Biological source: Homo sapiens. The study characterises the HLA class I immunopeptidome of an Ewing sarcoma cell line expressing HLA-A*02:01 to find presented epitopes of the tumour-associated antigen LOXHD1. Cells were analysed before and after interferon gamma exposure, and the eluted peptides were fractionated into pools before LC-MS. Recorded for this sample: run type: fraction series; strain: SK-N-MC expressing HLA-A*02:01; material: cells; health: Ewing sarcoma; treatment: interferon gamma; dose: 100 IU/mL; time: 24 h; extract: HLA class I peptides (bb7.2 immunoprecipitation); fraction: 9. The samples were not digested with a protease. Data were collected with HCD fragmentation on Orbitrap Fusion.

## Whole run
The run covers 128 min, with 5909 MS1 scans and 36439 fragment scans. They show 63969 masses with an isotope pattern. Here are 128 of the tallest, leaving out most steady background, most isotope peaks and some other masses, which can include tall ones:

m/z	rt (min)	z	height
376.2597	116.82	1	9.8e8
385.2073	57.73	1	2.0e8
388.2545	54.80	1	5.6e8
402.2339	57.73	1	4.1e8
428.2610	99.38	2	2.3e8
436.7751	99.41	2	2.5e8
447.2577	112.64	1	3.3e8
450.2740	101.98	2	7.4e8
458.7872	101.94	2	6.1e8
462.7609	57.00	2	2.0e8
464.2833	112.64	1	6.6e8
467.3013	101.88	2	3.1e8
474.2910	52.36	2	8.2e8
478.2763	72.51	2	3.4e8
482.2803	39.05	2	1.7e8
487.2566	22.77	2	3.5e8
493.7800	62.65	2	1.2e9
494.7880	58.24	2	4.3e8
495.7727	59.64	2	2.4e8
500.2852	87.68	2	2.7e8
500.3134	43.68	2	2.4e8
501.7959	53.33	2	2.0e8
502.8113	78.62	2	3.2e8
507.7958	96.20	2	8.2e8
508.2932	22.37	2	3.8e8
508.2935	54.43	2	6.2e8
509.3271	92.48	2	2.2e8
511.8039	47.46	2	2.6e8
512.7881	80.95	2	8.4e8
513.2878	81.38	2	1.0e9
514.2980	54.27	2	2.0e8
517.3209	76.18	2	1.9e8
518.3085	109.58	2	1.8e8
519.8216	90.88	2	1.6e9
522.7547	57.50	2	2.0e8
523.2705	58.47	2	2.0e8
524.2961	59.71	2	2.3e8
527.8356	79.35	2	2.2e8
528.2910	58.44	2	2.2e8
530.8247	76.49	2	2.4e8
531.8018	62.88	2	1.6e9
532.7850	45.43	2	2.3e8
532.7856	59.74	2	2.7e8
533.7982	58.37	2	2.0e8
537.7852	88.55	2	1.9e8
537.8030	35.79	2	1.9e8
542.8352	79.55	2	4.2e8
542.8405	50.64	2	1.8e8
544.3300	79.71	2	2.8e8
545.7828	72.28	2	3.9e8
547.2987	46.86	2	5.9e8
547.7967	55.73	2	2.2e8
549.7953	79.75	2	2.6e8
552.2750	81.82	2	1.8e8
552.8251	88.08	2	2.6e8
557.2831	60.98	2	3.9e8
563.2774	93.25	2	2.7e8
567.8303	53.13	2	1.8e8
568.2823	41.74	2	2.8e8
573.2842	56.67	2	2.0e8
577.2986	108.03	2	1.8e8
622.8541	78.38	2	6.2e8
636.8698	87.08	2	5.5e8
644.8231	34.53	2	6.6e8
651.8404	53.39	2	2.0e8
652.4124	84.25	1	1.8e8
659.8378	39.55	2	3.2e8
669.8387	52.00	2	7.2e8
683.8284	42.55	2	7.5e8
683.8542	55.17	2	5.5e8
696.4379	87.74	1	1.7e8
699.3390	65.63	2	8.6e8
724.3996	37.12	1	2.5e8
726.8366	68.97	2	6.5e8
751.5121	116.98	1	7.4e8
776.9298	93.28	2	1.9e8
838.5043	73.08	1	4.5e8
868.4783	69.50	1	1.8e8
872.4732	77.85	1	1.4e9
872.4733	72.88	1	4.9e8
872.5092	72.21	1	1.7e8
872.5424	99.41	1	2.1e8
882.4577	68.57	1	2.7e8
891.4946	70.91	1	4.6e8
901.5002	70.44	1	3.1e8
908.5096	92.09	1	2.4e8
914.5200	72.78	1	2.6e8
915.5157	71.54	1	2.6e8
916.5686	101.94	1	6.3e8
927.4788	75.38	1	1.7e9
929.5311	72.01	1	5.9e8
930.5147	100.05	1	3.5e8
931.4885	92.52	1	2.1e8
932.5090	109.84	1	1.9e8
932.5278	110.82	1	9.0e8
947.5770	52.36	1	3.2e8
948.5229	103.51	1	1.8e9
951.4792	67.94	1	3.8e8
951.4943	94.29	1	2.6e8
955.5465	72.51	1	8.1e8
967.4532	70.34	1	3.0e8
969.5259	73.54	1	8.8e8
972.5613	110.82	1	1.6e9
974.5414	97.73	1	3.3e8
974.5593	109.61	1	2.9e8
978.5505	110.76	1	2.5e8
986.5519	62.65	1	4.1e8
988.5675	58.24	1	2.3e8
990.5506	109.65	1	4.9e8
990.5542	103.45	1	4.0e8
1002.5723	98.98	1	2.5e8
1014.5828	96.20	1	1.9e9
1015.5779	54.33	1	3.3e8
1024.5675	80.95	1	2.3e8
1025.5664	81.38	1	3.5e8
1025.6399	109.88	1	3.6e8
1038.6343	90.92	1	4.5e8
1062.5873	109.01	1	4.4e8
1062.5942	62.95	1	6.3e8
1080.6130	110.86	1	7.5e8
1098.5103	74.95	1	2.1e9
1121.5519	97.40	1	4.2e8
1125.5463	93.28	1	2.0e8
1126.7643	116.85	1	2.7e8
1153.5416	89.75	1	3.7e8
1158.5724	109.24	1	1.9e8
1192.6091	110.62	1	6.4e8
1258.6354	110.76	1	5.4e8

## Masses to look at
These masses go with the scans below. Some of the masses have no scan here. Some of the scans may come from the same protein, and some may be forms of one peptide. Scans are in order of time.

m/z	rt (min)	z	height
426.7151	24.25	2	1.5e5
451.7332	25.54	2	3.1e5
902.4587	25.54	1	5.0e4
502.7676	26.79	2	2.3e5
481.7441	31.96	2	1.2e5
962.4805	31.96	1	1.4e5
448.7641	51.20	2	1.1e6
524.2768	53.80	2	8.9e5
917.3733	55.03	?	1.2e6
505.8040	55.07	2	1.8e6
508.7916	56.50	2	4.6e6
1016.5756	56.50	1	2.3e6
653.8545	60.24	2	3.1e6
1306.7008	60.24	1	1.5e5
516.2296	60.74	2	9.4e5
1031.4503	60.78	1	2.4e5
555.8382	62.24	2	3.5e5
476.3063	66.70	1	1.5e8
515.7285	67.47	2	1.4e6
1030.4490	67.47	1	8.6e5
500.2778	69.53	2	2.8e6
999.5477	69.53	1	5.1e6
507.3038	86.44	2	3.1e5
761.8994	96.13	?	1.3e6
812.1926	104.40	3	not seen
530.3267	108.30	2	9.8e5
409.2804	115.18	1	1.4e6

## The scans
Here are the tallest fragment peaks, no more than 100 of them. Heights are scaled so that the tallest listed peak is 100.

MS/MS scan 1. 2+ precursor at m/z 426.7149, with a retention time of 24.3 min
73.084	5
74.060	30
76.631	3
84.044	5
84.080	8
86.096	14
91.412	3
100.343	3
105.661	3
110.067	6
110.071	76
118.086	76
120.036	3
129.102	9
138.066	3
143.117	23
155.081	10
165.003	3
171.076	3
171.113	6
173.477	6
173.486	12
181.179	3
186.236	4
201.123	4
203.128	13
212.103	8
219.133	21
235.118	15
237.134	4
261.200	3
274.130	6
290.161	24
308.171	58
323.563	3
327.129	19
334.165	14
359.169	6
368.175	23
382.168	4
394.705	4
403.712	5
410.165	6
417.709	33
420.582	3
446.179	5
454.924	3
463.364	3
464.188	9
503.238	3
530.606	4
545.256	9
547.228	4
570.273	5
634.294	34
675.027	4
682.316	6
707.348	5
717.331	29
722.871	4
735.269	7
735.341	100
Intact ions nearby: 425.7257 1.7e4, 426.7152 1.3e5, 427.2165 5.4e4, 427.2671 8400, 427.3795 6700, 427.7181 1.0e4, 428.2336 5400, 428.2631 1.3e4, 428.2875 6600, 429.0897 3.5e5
Proposed peptide: AVHPGGDTV [99%]
From: WD repeat-containing protein 1 (WDR1, O75083)
Peak identities: 74.06 = immonium T | 110.07 = immonium H | 118.09 = y1 | 143.12 = a2 | 155.08 = internal PG | 171.11 = b2 | 201.12 = y2-18 | 212.10 = internal PGG | 219.13 = y2 | 235.12 = internal HP | 237.13 = internal VH | 290.16 = b3-18 | 308.17 = b3 | 327.13 = internal PGGD | 359.17 = b8-18^2 | 368.18 = b8^2 | 417.71 = precursor-18^2 | 545.26 = y6 | 634.29 = b7 | 682.32 = y7 | 707.35 = a8 | 717.33 = b8-18 | 735.34 = b8

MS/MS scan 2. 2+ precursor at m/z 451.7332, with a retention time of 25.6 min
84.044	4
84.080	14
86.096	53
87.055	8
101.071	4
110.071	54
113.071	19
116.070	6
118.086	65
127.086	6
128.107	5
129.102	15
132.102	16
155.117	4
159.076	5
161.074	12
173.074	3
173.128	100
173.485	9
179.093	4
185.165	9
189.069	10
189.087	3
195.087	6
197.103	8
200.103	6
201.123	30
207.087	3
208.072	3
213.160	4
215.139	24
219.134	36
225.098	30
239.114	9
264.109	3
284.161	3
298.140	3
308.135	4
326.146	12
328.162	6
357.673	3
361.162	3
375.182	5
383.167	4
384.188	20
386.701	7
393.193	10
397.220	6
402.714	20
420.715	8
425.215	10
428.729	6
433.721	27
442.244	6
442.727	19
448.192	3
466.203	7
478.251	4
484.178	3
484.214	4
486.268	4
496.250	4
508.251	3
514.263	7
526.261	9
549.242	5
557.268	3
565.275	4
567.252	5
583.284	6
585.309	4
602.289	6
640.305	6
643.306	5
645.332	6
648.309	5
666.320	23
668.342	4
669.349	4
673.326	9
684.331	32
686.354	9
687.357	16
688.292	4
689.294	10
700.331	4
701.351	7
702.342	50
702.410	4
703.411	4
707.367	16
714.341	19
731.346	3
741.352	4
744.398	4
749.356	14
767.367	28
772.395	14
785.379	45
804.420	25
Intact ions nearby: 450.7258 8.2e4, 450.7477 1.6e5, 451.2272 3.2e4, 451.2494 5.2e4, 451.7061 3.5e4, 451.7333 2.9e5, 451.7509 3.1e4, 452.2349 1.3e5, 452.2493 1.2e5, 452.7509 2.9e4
Proposed peptide: SLSHTGTTV [99%]
From: Zinc finger protein GLI1 (GLI1, P08151)
Peak identities: 86.10 = immonium L/I | 110.07 = immonium H | 118.09 = y1 | 159.08 = internal TG | 173.13 = a2 | 197.10 = internal SH-28 | 201.12 = b2 | 207.09 = internal SH-18 | 219.13 = y2 | 225.10 = internal SH | 239.11 = internal HT | 308.14 = internal SHT-18 | 326.15 = internal SHT | 383.17 = internal SHTG | 384.19 = b8-18^2 | 393.19 = b8^2 | 397.22 = a4 | 425.22 = b4 | 442.73 = precursor-18^2 | 478.25 = y5 | 508.25 = b5-18 | 526.26 = b5 | 565.28 = b6-18 | 583.28 = b6 | 666.32 = b7-18 | 684.33 = b7 | 702.34 = y7 | 767.37 = b8-18 | 785.38 = b8

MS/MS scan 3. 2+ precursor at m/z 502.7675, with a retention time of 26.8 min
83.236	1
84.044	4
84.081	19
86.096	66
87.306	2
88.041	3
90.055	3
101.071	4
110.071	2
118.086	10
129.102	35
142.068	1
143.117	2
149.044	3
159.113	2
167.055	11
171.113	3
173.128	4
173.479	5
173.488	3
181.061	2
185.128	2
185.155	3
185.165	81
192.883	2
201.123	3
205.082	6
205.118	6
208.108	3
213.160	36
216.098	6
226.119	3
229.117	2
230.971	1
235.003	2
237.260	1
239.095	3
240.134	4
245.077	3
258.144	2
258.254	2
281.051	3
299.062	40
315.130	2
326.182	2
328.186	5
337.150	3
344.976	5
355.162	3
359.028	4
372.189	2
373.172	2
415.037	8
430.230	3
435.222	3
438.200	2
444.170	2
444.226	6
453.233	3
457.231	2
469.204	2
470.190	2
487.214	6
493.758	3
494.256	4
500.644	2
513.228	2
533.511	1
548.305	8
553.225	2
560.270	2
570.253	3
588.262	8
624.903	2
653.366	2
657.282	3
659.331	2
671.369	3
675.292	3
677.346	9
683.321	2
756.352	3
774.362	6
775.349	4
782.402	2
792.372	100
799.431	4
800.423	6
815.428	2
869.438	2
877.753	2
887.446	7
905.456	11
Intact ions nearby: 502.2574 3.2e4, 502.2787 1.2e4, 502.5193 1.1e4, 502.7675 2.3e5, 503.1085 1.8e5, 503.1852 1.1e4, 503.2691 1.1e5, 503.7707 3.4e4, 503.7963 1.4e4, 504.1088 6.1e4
Proposed peptide: VIDEKNTSV [99%]
From: Protein disulfide-isomerase TMX3 (TMX3, Q96JJ7)
Peak identities: 84.04 = immonium E-18 | 84.08 = immonium K-17 | 86.10 = immonium L/I | 118.09 = y1 | 185.17 = a2 | 201.12 = internal ID-28 | 205.12 = y2 | 213.16 = b2 | 216.10 = internal NT | 229.12 = internal ID | 240.13 = internal EK-18 | 245.08 = internal DE | 258.14 = internal EK | 328.19 = b3 | 355.16 = internal DEK-18 | 372.19 = internal EKN | 373.17 = internal DEK | 435.22 = b8-18^2 | 444.23 = b8^2 | 453.23 = y8^2 | 457.23 = b4 | 487.21 = internal DEKN | 493.76 = precursor-18^2 | 494.26 = precursor-17^2 | 548.31 = y5 | 659.33 = y6-18 | 677.35 = y6 | 774.36 = y7-18 | 775.35 = y7-17 | 782.40 = b7-18 | 792.37 = y7 | 869.44 = b8-18 | 887.45 = b8 | 905.46 = y8

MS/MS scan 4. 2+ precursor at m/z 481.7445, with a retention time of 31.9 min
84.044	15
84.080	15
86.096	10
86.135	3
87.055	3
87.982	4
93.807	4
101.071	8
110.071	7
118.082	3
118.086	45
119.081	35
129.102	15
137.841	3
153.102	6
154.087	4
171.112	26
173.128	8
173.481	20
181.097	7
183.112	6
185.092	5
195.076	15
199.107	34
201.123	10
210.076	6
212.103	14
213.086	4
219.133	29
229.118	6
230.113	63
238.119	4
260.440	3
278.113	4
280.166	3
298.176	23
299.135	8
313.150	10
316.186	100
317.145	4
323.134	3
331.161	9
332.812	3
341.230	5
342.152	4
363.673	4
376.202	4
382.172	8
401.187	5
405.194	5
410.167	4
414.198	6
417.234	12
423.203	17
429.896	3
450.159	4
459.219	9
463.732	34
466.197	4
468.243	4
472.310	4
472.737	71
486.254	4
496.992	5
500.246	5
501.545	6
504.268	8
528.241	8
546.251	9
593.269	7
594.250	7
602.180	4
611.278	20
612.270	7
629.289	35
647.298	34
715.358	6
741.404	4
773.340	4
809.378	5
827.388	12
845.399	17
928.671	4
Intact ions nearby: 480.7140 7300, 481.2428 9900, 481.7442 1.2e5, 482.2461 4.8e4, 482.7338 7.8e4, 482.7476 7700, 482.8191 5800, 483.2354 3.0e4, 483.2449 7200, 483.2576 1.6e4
Proposed peptide: TQTQSTPTV [99%]
From: CREB-binding protein (CREBBP, Q92793)
Peak identities: 84.04 = immonium Q-17 | 101.07 = immonium Q | 118.09 = y1 | 171.11 = internal TP-28 | 181.10 = internal TP-18 | 199.11 = internal TP | 201.12 = y2-18 | 212.10 = b2-18 | 213.09 = b2-17 | 219.13 = y2 | 230.11 = b2 | 298.18 = y3-18 | 299.14 = internal TQS-18 | 313.15 = b3-18 | 316.19 = y3 | 317.15 = internal TQS | 331.16 = b3 | 414.20 = internal QSTP | 417.23 = y4 | 459.22 = b4 | 472.74 = precursor-18^2 | 486.25 = y5-18 | 504.27 = y5 | 528.24 = b5-18 | 546.25 = b5 | 629.29 = b6-18 | 647.30 = b6 | 715.36 = y7-18 | 827.39 = b8-18 | 845.40 = b8

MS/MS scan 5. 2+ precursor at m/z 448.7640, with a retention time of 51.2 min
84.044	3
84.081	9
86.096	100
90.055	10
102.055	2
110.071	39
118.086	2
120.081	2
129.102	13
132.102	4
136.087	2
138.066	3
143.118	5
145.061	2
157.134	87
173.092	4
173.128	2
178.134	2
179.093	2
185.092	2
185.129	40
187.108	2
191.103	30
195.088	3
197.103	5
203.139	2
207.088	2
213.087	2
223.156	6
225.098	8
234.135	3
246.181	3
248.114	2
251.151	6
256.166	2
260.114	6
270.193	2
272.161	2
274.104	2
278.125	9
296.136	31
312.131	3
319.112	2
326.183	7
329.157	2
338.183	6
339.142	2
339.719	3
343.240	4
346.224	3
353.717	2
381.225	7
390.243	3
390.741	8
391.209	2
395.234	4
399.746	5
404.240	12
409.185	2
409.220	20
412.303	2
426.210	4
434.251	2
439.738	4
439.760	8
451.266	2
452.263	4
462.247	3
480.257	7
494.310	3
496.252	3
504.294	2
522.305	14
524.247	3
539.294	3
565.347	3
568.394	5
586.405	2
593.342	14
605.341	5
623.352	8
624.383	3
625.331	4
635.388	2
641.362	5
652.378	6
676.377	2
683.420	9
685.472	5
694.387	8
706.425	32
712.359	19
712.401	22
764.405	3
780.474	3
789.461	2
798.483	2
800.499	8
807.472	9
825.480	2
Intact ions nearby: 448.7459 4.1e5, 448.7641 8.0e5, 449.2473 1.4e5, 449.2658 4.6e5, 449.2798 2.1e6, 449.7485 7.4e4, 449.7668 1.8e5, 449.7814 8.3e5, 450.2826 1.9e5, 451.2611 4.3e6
Proposed peptide: ALASHILTA [99%]
From: DNA fragmentation factor subunit alpha (DFFA, O00273)
Peak identities: 86.10 = immonium L/I | 90.06 = y1 | 110.07 = immonium H | 157.13 = a2 | 173.09 = y2-18 | 185.13 = b2 | 191.10 = y2 | 197.10 = internal SH-28 | 207.09 = internal SH-18 | 223.16 = internal HI-28 | 225.10 = internal SH | 251.15 = internal HI | 256.17 = b3 | 272.16 = internal LAS | 278.13 = internal ASH-18 | 296.14 = internal ASH | 338.18 = internal SHI | 353.72 = b7^2 | 395.23 = b8-18^2 | 404.24 = b8^2 | 409.22 = internal LASH | 439.76 = precursor-18^2 | 451.27 = internal SHIL | 452.26 = a5 | 462.25 = b5-18 | 480.26 = b5 | 565.35 = a6 | 593.34 = b6 | 623.35 = y6-18 | 641.36 = y6 | 694.39 = y7-18 | 706.43 = b7 | 712.40 = y7 | 789.46 = b8-18 | 807.47 = b8 | 825.48 = y8

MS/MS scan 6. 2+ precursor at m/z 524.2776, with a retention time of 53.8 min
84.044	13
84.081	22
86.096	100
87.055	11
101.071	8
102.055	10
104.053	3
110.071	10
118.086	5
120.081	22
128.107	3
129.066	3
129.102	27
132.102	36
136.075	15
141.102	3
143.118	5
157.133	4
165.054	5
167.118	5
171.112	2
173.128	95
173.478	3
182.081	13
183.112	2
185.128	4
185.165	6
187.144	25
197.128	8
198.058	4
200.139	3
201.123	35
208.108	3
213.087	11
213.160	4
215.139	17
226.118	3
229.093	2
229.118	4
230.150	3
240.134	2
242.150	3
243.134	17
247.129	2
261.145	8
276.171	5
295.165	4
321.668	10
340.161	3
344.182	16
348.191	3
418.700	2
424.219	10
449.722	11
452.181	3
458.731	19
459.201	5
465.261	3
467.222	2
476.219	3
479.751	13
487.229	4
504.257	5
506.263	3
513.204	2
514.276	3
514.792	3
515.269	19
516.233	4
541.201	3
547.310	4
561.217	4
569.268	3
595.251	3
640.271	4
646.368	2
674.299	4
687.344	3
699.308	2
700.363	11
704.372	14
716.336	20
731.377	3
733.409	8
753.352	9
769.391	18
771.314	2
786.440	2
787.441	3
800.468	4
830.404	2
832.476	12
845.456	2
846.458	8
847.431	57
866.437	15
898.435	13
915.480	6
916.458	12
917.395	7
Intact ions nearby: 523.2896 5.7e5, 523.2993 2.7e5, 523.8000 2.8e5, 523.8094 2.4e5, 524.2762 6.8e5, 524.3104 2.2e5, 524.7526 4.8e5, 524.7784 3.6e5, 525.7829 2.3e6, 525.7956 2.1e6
Proposed peptide: SLFKNNPDI [98%]
From: ATP-dependent DNA helicase DDX31 (DDX31, Q9H8H2)
Peak identities: 84.08 = immonium K-17 | 86.10 = immonium L/I | 87.06 = immonium N | 120.08 = immonium F | 132.10 = y1 | 173.13 = a2 | 183.11 = b2-18 | 201.12 = b2 | 213.09 = internal PD | 229.09 = internal NN | 229.12 = y2-18 | 247.13 = y2 | 276.17 = internal FK | 344.18 = y3 | 348.19 = b3 | 424.22 = y7^2 | 449.72 = b8-18^2 | 458.73 = b8^2 | 504.26 = internal FKNN | 515.27 = precursor-18^2 | 687.34 = b6-17 | 700.36 = y6 | 704.37 = b6 | 830.40 = y7-17 | 847.43 = y7 | 898.44 = b8-18 | 916.46 = b8

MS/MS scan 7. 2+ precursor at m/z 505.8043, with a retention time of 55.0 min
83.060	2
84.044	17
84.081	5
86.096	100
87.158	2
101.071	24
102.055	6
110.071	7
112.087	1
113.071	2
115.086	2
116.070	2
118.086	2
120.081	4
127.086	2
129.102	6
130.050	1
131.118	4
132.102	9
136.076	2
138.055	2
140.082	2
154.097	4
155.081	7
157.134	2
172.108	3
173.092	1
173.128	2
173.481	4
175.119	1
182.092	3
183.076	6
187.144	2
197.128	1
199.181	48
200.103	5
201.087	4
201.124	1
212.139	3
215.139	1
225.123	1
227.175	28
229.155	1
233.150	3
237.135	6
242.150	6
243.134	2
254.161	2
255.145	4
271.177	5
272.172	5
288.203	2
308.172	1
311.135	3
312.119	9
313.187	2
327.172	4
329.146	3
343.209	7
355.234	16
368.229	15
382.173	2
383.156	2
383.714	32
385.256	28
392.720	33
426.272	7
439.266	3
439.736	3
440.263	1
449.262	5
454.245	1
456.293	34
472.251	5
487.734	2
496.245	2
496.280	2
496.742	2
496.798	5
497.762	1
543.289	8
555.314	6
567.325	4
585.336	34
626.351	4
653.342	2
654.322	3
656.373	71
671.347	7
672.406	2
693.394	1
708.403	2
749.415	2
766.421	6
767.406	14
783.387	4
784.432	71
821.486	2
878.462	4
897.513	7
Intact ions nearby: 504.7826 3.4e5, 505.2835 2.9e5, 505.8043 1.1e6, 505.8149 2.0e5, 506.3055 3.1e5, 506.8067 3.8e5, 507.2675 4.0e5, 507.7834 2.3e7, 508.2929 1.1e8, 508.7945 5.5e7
Proposed peptide: LLQAEAPRL [99%]
From: Spliceosome associated factor 3, U4/U6 recycling protein (SART3, Q15020)
Peak identities: 84.04 = immonium E-18 | 86.10 = immonium L/I | 101.07 = immonium Q | 102.06 = immonium E | 112.09 = immonium R-17 | 132.10 = y1 | 172.11 = internal QA-28 | 173.09 = internal AE-28 | 183.08 = internal AE-18 | 199.18 = a2 | 200.10 = internal QA | 201.09 = internal AE | 227.18 = b2 | 242.15 = internal LQ | 254.16 = internal PR | 271.18 = y2-17 | 288.20 = y2 | 311.14 = internal QAE-18 | 313.19 = internal LQA | 329.15 = internal QAE | 355.23 = b3 | 368.23 = y3-17 | 383.71 = y7-18^2 | 385.26 = y3 | 392.72 = y7^2 | 426.27 = b4 | 439.27 = y4-17 | 449.26 = y8^2 | 454.25 = internal EAPR | 456.29 = y4 | 496.80 = precursor-18^2 | 555.31 = b5 | 567.33 = y5-18 | 585.34 = y5 | 626.35 = b6 | 656.37 = y6 | 766.42 = y7-18 | 767.41 = y7-17 | 784.43 = y7 | 897.51 = y8

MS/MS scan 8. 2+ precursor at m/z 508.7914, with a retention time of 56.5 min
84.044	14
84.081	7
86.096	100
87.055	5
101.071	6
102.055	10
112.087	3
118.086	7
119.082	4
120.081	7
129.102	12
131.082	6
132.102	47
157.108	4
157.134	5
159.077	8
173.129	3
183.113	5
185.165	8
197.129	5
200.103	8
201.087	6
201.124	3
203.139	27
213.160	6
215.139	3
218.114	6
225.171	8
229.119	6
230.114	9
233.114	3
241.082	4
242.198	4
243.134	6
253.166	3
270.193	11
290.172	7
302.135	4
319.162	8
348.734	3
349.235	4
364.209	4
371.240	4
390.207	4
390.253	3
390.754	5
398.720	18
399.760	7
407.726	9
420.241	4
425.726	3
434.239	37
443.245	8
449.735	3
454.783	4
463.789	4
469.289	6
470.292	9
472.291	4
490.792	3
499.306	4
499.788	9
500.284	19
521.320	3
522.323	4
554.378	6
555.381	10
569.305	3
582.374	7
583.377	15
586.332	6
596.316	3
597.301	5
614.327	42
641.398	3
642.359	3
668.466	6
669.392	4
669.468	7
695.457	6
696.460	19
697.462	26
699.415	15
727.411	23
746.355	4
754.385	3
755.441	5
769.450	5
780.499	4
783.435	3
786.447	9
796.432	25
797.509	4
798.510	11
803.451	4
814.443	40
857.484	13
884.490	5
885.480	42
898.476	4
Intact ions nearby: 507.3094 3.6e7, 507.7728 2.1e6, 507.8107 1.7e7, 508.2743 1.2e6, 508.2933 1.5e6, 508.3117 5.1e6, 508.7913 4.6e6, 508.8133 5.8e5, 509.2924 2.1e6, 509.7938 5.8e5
Proposed peptide: RLTENLSAL [99%]
From: Protein bicaudal D homolog 2 (BICD2, Q8TD16)
Peak identities: 84.04 = immonium E-18 | 86.10 = immonium L/I | 87.06 = immonium N | 102.06 = immonium E | 112.09 = immonium R-17 | 131.08 = internal SA-28 | 132.10 = y1 | 159.08 = internal SA | 173.13 = internal LS-28 | 183.11 = internal LS-18 | 197.13 = internal LT-18 | 201.12 = internal LS | 203.14 = y2 | 215.14 = internal LT | 242.20 = a2 | 253.17 = b2-17 | 270.19 = b2 | 290.17 = y3 | 364.21 = b6^2 | 371.24 = b3 | 398.72 = b7-18^2 | 407.73 = b7^2 | 434.24 = b8-18^2 | 443.25 = b8^2 | 472.29 = a4 | 499.79 = precursor-18^2 | 500.28 = b4 | 586.33 = a5 | 596.32 = b5-18 | 597.30 = b5-17 | 614.33 = b5 | 699.42 = a6 | 727.41 = b6 | 786.45 = a7 | 796.43 = b7-18 | 814.44 = b7 | 857.48 = a8 | 885.48 = b8
Probably mixed in: RLAQLITQA/2 at m/z 507.31, with 218.11 = y2 | 319.16 = y3 | 469.29 = b4 | 582.37 = b5 | 695.46 = b6

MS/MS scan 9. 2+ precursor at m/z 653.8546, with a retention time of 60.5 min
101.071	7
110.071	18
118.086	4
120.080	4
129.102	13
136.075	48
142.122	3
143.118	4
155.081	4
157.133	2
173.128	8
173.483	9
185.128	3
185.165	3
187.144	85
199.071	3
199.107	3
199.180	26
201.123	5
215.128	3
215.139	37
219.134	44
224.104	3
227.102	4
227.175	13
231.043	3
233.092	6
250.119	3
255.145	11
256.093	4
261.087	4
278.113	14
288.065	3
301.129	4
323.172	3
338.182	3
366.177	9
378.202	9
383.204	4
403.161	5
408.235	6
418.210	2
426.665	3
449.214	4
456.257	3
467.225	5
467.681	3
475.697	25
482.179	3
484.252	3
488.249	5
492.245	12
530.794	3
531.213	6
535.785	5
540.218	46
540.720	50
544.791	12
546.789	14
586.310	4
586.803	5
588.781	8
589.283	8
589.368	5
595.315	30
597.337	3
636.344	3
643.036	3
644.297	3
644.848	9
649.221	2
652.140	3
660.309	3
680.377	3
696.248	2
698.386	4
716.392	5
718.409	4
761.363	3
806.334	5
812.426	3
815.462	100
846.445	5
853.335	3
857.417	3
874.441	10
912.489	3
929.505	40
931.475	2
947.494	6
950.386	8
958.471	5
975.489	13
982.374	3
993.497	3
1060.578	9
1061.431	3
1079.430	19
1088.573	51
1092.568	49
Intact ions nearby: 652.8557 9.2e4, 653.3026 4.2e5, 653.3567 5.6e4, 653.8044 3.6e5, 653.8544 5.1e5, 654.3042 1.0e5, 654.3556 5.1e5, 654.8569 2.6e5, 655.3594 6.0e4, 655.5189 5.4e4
Proposed peptide: TLYNPERTITV [99%]
From: Insulin-like growth factor 2 mRNA-binding protein 1 (IGF2BP1, Q9NZI8) (or a close relative)
Peak identities: 118.09 = y1 | 136.08 = immonium Y | 187.14 = a2 | 199.11 = internal PE-28 | 201.12 = y2-18 | 215.14 = b2 | 219.13 = y2 | 227.10 = internal PE | 250.12 = internal YN-28 | 278.11 = internal YN | 378.20 = b3 | 383.20 = internal PER | 408.24 = y7^2 | 484.25 = internal PERT | 488.25 = b8^2 | 492.25 = b4 | 535.79 = b9-18^2 | 544.79 = b9^2 | 546.79 = y9^2 | 586.31 = b10-18^2 | 586.80 = b10-17^2 | 589.37 = y5 | 595.32 = b10^2 | 597.34 = internal PERTI | 644.85 = precursor-18^2 | 698.39 = internal PERTIT | 718.41 = y6 | 815.46 = y7 | 846.45 = a7 | 857.42 = b7-17 | 874.44 = b7 | 929.51 = y8 | 947.49 = a8 | 958.47 = b8-17 | 975.49 = b8 | 1060.58 = a9 | 1088.57 = b9 | 1092.57 = y9

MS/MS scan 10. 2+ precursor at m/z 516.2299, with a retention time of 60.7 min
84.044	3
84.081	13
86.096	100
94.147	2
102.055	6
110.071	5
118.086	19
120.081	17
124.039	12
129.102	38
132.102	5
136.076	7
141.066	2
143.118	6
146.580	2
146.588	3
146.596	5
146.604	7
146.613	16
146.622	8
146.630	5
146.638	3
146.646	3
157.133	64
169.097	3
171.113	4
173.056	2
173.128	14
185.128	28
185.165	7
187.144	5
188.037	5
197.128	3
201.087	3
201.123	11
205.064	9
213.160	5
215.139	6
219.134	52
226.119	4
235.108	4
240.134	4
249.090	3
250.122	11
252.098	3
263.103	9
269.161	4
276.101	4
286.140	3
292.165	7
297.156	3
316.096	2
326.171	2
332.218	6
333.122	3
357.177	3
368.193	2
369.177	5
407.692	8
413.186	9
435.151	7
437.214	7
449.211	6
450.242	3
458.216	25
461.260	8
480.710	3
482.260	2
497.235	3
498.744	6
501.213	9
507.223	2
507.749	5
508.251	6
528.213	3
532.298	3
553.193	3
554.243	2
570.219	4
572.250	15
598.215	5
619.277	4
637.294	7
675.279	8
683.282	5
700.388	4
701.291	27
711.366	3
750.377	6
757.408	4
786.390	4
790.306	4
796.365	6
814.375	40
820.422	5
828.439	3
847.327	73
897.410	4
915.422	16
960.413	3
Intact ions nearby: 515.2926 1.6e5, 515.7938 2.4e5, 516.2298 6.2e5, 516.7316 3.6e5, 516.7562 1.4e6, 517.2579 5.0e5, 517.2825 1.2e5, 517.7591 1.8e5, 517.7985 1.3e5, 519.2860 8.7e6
Proposed peptide: ALGDFDYKC [99%]
From: Protein phosphatase 1A (PPM1A, P35813)
Peak identities: 84.08 = immonium K-17 | 86.10 = immonium L/I | 120.08 = immonium F | 136.08 = immonium Y | 157.13 = a2 | 185.13 = b2 | 250.12 = y2 | 286.14 = internal LGD | 357.18 = b4 | 413.19 = y3 | 435.15 = internal GDFD | 480.71 = y8^2 | 507.22 = precursor-18^2 | 528.21 = y4 | 619.28 = b6 | 675.28 = y5 | 790.31 = y6 | 847.33 = y7 | 960.41 = y8
Probably mixed in: GM(ox)AGPAAEITV/2 at m/z 516.76, with 118.09 = y1 | 205.06 = b2 | 219.13 = y2 | 276.10 = b3 | 332.22 = y3 | 333.12 = b4 | 461.26 = y4 | 501.21 = b6 | 532.30 = y5 | 572.25 = b7 | 700.39 = y7 | 701.29 = b8 | 757.41 = y8 | 814.38 = b9 | 915.42 = b10

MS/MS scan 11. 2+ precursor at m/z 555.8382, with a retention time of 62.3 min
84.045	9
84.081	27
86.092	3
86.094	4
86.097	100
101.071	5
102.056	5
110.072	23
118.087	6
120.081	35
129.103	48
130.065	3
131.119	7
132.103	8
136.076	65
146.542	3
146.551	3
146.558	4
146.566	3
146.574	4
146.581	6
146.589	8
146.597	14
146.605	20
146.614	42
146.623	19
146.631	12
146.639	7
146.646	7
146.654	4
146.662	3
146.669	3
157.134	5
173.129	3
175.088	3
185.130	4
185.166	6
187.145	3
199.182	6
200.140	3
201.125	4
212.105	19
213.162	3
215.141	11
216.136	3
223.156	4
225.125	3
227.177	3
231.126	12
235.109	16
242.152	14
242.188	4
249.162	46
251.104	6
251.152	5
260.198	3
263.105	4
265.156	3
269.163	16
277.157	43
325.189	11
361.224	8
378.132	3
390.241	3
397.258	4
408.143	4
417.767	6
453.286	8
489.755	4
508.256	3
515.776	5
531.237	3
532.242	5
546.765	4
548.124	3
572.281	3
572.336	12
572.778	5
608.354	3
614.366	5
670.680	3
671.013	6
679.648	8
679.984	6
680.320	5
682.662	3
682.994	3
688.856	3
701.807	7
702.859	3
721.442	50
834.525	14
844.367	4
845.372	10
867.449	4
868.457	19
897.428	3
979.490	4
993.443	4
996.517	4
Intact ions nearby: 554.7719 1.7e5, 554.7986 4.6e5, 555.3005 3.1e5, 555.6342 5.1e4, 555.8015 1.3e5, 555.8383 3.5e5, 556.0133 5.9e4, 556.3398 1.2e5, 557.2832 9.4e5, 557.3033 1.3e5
Proposed peptide: YLIPNIKHL [99%]
From: DmX-like protein 2 (DMXL2, Q8TDJ6)
Peak identities: 84.08 = immonium K-17 | 86.10 = immonium L/I | 110.07 = immonium H | 132.10 = y1 | 136.08 = immonium Y | 249.16 = a2 | 251.15 = y2-18 | 269.16 = y2 | 277.16 = b2 | 325.19 = internal IPN | 361.22 = y6^2 | 390.24 = b3 | 397.26 = y3 | 417.77 = y7^2 | 453.29 = internal PNIK | 721.44 = y6 | 834.53 = y7

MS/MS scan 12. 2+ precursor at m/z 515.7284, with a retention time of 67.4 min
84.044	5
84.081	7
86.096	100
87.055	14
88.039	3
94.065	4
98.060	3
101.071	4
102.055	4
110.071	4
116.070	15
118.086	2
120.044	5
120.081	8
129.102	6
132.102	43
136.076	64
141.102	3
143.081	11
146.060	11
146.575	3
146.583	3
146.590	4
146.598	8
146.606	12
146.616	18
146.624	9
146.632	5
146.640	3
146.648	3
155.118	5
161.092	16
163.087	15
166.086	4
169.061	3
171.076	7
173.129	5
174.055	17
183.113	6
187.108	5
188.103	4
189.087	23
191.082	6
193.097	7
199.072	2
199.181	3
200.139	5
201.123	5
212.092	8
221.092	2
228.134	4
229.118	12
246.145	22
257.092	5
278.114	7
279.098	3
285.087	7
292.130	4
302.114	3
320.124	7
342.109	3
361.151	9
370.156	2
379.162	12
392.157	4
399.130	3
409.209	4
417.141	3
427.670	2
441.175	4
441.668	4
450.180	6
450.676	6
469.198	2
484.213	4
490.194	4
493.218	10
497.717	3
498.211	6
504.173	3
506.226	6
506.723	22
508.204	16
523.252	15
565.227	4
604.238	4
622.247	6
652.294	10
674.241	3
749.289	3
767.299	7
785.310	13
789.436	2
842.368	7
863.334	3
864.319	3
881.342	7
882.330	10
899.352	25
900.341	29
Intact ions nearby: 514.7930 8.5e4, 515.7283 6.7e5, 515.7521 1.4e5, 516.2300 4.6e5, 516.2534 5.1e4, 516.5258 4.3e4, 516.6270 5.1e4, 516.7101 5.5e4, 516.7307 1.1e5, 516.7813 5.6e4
Proposed peptide: TSDNFGYNL [90%]
From: Phospholipid-transporting ATPase IB (ATP8A2, Q9NTI2)
Peak identities: 86.10 = immonium L/I | 87.06 = immonium N | 88.04 = immonium D | 120.08 = immonium F | 132.10 = y1 | 136.08 = immonium Y | 161.09 = a2 | 171.08 = b2-18 | 189.09 = b2 | 193.10 = internal GY-28 | 221.09 = internal GY | 228.13 = y2-18 | 229.12 = y2-17 | 246.15 = y2 | 278.11 = internal YN | 409.21 = y3 | 506.72 = precursor-18^2 | 565.23 = b5 | 604.24 = b6-18 | 622.25 = b6 | 767.30 = b7-18 | 785.31 = b7 | 842.37 = y7 | 881.34 = b8-18 | 882.33 = b8-17 | 899.35 = b8

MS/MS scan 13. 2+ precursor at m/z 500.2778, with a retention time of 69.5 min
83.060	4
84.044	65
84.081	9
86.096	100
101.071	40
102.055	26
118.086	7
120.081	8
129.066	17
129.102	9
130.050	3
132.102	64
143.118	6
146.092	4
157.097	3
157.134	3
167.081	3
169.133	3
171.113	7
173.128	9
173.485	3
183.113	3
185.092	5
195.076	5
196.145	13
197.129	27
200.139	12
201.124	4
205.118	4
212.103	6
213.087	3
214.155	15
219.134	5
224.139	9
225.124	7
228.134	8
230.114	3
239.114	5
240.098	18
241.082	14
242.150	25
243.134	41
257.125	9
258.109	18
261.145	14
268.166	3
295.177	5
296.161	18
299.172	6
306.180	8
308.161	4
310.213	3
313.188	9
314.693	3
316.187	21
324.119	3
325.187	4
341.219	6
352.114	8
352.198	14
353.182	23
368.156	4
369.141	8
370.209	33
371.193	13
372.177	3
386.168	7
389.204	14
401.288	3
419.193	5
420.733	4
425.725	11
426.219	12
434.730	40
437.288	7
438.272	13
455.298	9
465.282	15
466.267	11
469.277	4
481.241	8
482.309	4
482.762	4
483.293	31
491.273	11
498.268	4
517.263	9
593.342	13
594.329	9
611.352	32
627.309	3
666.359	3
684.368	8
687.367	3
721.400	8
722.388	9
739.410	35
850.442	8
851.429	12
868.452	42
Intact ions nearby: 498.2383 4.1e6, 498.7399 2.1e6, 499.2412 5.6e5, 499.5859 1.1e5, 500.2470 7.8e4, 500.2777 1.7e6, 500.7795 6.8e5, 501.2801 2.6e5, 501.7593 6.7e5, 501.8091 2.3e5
Proposed peptide: QLAGLQQEL [99%]
From: SUN domain-containing protein 2 (SUN2, Q9UH99)
Peak identities: 84.04 = immonium E-18 | 86.10 = immonium L/I | 101.07 = a1 | 102.06 = immonium E | 129.07 = internal AG | 132.10 = y1 | 143.12 = internal GL-28 | 171.11 = internal GL | 214.16 = a2 | 224.14 = b2-18 | 225.12 = b2-17 | 230.11 = internal QE-28 | 240.10 = internal QE-18 | 242.15 = b2 | 243.13 = y2-18 | 257.13 = internal QQ | 258.11 = internal QE | 261.15 = y2 | 295.18 = b3-18 | 296.16 = b3-17 | 299.17 = internal GLQ | 313.19 = b3 | 352.20 = b4-18 | 353.18 = b4-17 | 368.16 = internal QQE-18 | 370.21 = b4 | 371.19 = y3-18 | 372.18 = y3-17 | 386.17 = internal QQE | 389.20 = y3 | 455.30 = a5 | 465.28 = b5-18 | 466.27 = b5-17 | 483.29 = b5 | 491.27 = precursor-18^2 | 517.26 = y4 | 593.34 = b6-18 | 594.33 = b6-17 | 611.35 = b6 | 687.37 = y6 | 721.40 = b7-18 | 722.39 = b7-17 | 739.41 = b7 | 850.44 = b8-18 | 851.43 = b8-17 | 868.45 = b8

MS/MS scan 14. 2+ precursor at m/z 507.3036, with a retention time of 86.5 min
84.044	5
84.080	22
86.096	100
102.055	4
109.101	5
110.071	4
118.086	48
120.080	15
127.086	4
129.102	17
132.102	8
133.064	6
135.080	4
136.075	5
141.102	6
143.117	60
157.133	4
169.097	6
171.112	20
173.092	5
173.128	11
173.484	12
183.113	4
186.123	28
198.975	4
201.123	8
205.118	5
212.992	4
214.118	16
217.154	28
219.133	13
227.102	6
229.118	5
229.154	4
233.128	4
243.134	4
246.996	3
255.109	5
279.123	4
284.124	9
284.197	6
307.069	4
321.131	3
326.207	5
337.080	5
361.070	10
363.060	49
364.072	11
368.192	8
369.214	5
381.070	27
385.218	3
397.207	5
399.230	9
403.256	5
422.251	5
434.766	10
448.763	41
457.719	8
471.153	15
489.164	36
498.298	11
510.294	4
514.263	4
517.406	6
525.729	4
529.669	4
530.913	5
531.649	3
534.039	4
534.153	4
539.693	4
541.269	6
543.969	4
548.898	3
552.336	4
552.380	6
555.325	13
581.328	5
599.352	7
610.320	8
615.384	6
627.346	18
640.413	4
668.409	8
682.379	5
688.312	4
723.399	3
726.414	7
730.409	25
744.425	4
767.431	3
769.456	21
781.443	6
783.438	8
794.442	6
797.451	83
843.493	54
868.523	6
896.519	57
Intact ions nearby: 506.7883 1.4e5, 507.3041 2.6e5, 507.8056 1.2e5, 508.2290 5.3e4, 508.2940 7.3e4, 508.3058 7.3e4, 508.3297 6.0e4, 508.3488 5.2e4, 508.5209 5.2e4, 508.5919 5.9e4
Proposed peptide: GLLDRLEVV [99%]
From: Striatin-interacting protein 2 (STRIP2, Q9ULQ0)
Peak identities: 84.04 = immonium E-18 | 86.10 = immonium L/I | 102.06 = immonium E | 118.09 = y1 | 143.12 = a2 | 171.11 = b2 | 201.12 = internal LD-28 | 217.15 = y2 | 229.12 = internal LD | 243.13 = internal LE | 284.20 = b3 | 385.22 = internal LDR | 422.25 = y7^2 | 448.76 = b8^2 | 498.30 = precursor-18^2 | 514.26 = internal DRLE | 555.33 = b5 | 615.38 = y5 | 640.41 = a6 | 668.41 = b6 | 730.41 = y6 | 769.46 = a7 | 797.45 = b7 | 843.49 = y7 | 868.52 = a8 | 896.52 = b8

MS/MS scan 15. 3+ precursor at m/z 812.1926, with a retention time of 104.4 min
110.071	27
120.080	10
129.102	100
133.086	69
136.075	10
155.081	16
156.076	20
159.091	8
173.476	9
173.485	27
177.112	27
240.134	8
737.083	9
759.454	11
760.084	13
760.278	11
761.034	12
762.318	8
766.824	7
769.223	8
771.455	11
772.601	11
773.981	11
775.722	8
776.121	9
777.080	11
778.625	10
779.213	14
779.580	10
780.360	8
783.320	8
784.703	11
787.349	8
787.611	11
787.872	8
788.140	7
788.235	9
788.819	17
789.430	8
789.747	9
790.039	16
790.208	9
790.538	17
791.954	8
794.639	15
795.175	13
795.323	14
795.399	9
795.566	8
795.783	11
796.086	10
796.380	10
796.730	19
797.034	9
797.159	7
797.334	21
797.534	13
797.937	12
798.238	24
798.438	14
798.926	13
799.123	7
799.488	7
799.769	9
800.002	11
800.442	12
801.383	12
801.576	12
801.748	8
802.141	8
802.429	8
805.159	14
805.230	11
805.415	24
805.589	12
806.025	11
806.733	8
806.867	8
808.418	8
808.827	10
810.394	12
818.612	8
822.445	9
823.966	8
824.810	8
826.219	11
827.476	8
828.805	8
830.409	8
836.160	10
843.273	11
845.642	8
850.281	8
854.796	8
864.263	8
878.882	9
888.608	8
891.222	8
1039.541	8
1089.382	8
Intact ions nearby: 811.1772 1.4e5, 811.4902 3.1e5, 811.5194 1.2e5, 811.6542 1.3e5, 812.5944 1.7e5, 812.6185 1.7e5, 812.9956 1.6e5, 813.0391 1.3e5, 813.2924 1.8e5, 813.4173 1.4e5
Proposed peptide: no peptide assigned

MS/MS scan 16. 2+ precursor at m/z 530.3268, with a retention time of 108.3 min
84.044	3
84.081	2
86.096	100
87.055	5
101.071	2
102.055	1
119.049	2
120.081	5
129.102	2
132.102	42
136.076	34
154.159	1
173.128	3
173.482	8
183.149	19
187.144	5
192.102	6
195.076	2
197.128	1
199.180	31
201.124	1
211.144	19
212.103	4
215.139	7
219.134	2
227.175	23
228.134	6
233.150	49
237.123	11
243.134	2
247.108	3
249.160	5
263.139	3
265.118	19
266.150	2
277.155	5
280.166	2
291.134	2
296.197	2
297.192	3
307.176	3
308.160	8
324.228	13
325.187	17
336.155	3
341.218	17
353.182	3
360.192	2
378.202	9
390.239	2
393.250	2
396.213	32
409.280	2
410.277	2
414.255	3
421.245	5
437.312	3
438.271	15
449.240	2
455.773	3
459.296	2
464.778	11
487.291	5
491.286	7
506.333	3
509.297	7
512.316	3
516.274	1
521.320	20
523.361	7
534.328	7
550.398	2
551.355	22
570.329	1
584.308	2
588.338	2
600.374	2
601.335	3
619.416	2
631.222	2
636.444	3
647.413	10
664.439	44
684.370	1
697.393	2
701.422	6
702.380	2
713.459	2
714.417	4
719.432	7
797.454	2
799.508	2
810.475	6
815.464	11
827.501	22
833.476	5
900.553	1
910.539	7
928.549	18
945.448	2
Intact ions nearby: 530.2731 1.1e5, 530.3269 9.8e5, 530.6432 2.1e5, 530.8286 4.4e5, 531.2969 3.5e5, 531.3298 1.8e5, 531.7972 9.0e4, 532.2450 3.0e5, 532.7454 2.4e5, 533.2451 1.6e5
Proposed peptide: LLNPLIYTL [20%]; LLNPIIYTL [20%]; LINPLIYTI [20%]; ILNPIIYTL [20%]
These differ only by I and L, which have the same mass.
From: Olfactory receptor 10G2 (OR10G2, Q8NGC3) (or a close relative), if the peptide is right
Peak identities, assuming the first: 86.10 = immonium L/I | 87.06 = immonium N | 132.10 = y1 | 136.08 = immonium Y | 183.15 = internal PL-28 | 199.18 = a2 | 211.14 = internal PL | 212.10 = internal NP | 215.14 = y2-18 | 227.18 = b2 | 228.13 = internal LN | 233.15 = y2 | 237.12 = internal YT-28 | 247.11 = internal YT-18 | 249.16 = internal IY-28 | 265.12 = internal YT | 277.16 = internal IY | 324.23 = internal PLI | 325.19 = internal LNP | 341.22 = b3 | 378.20 = y3-18 | 390.24 = internal LIY | 396.21 = y3 | 410.28 = a4 | 421.25 = b4-17 | 438.27 = b4 | 487.29 = internal PLIY | 491.29 = y4-18 | 509.30 = y4 | 521.32 = precursor-18^2 | 523.36 = a5 | 534.33 = b5-17 | 551.36 = b5 | 588.34 = internal PLIYT | 636.44 = a6 | 647.41 = b6-17 | 664.44 = b6 | 701.42 = y6-18 | 719.43 = y6 | 799.51 = a7 | 810.48 = b7-17 | 815.46 = y7-18 | 827.50 = b7 | 833.48 = y7 | 900.55 = a8 | 910.54 = b8-18 | 928.55 = b8

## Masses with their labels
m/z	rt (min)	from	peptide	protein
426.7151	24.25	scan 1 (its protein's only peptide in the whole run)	AVHPGGDTV	WDR1 (rests on one peptide)
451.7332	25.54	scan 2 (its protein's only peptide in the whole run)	SLSHTGTTV	GLI1 (rests on one peptide)
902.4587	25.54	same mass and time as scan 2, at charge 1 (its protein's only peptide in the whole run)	SLSHTGTTV	GLI1 (rests on one peptide)
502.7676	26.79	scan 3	VIDEKNTSV	TMX3
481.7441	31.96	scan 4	TQTQSTPTV	CREBBP
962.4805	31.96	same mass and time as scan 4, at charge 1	TQTQSTPTV	CREBBP
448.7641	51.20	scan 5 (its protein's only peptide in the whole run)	ALASHILTA	DFFA (rests on one peptide)
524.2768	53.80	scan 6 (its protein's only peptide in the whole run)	SLFKNNPDI	DDX31 (rests on one peptide)
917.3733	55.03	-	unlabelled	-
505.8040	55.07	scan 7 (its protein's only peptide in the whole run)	LLQAEAPRL	SART3 (rests on one peptide)
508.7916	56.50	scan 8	RLTENLSAL	BICD2
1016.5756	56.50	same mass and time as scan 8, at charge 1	RLTENLSAL	BICD2
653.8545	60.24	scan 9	TLYNPERTITV	IGF2BP1 (or a close relative)
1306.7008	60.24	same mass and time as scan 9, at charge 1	TLYNPERTITV	IGF2BP1 (or a close relative)
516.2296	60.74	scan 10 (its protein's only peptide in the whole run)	ALGDFDYKC	PPM1A (rests on one peptide)
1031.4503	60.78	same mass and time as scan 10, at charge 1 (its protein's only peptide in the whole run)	ALGDFDYKC	PPM1A (rests on one peptide)
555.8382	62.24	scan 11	YLIPNIKHL	DMXL2
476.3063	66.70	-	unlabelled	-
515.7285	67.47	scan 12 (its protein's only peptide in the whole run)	TSDNFGYNL	ATP8A2 (rests on one peptide)
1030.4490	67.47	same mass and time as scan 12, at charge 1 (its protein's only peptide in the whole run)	TSDNFGYNL	ATP8A2 (rests on one peptide)
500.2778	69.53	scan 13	QLAGLQQEL	SUN2
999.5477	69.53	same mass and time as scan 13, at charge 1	QLAGLQQEL	SUN2
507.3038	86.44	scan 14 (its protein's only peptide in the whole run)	GLLDRLEVV	STRIP2 (rests on one peptide)
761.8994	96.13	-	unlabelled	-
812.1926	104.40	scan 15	unlabelled	-
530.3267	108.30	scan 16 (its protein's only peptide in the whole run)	LLNPLIYTL (only a guess)	OR10G2 (or a close relative), if the peptide is right (rests on one peptide)
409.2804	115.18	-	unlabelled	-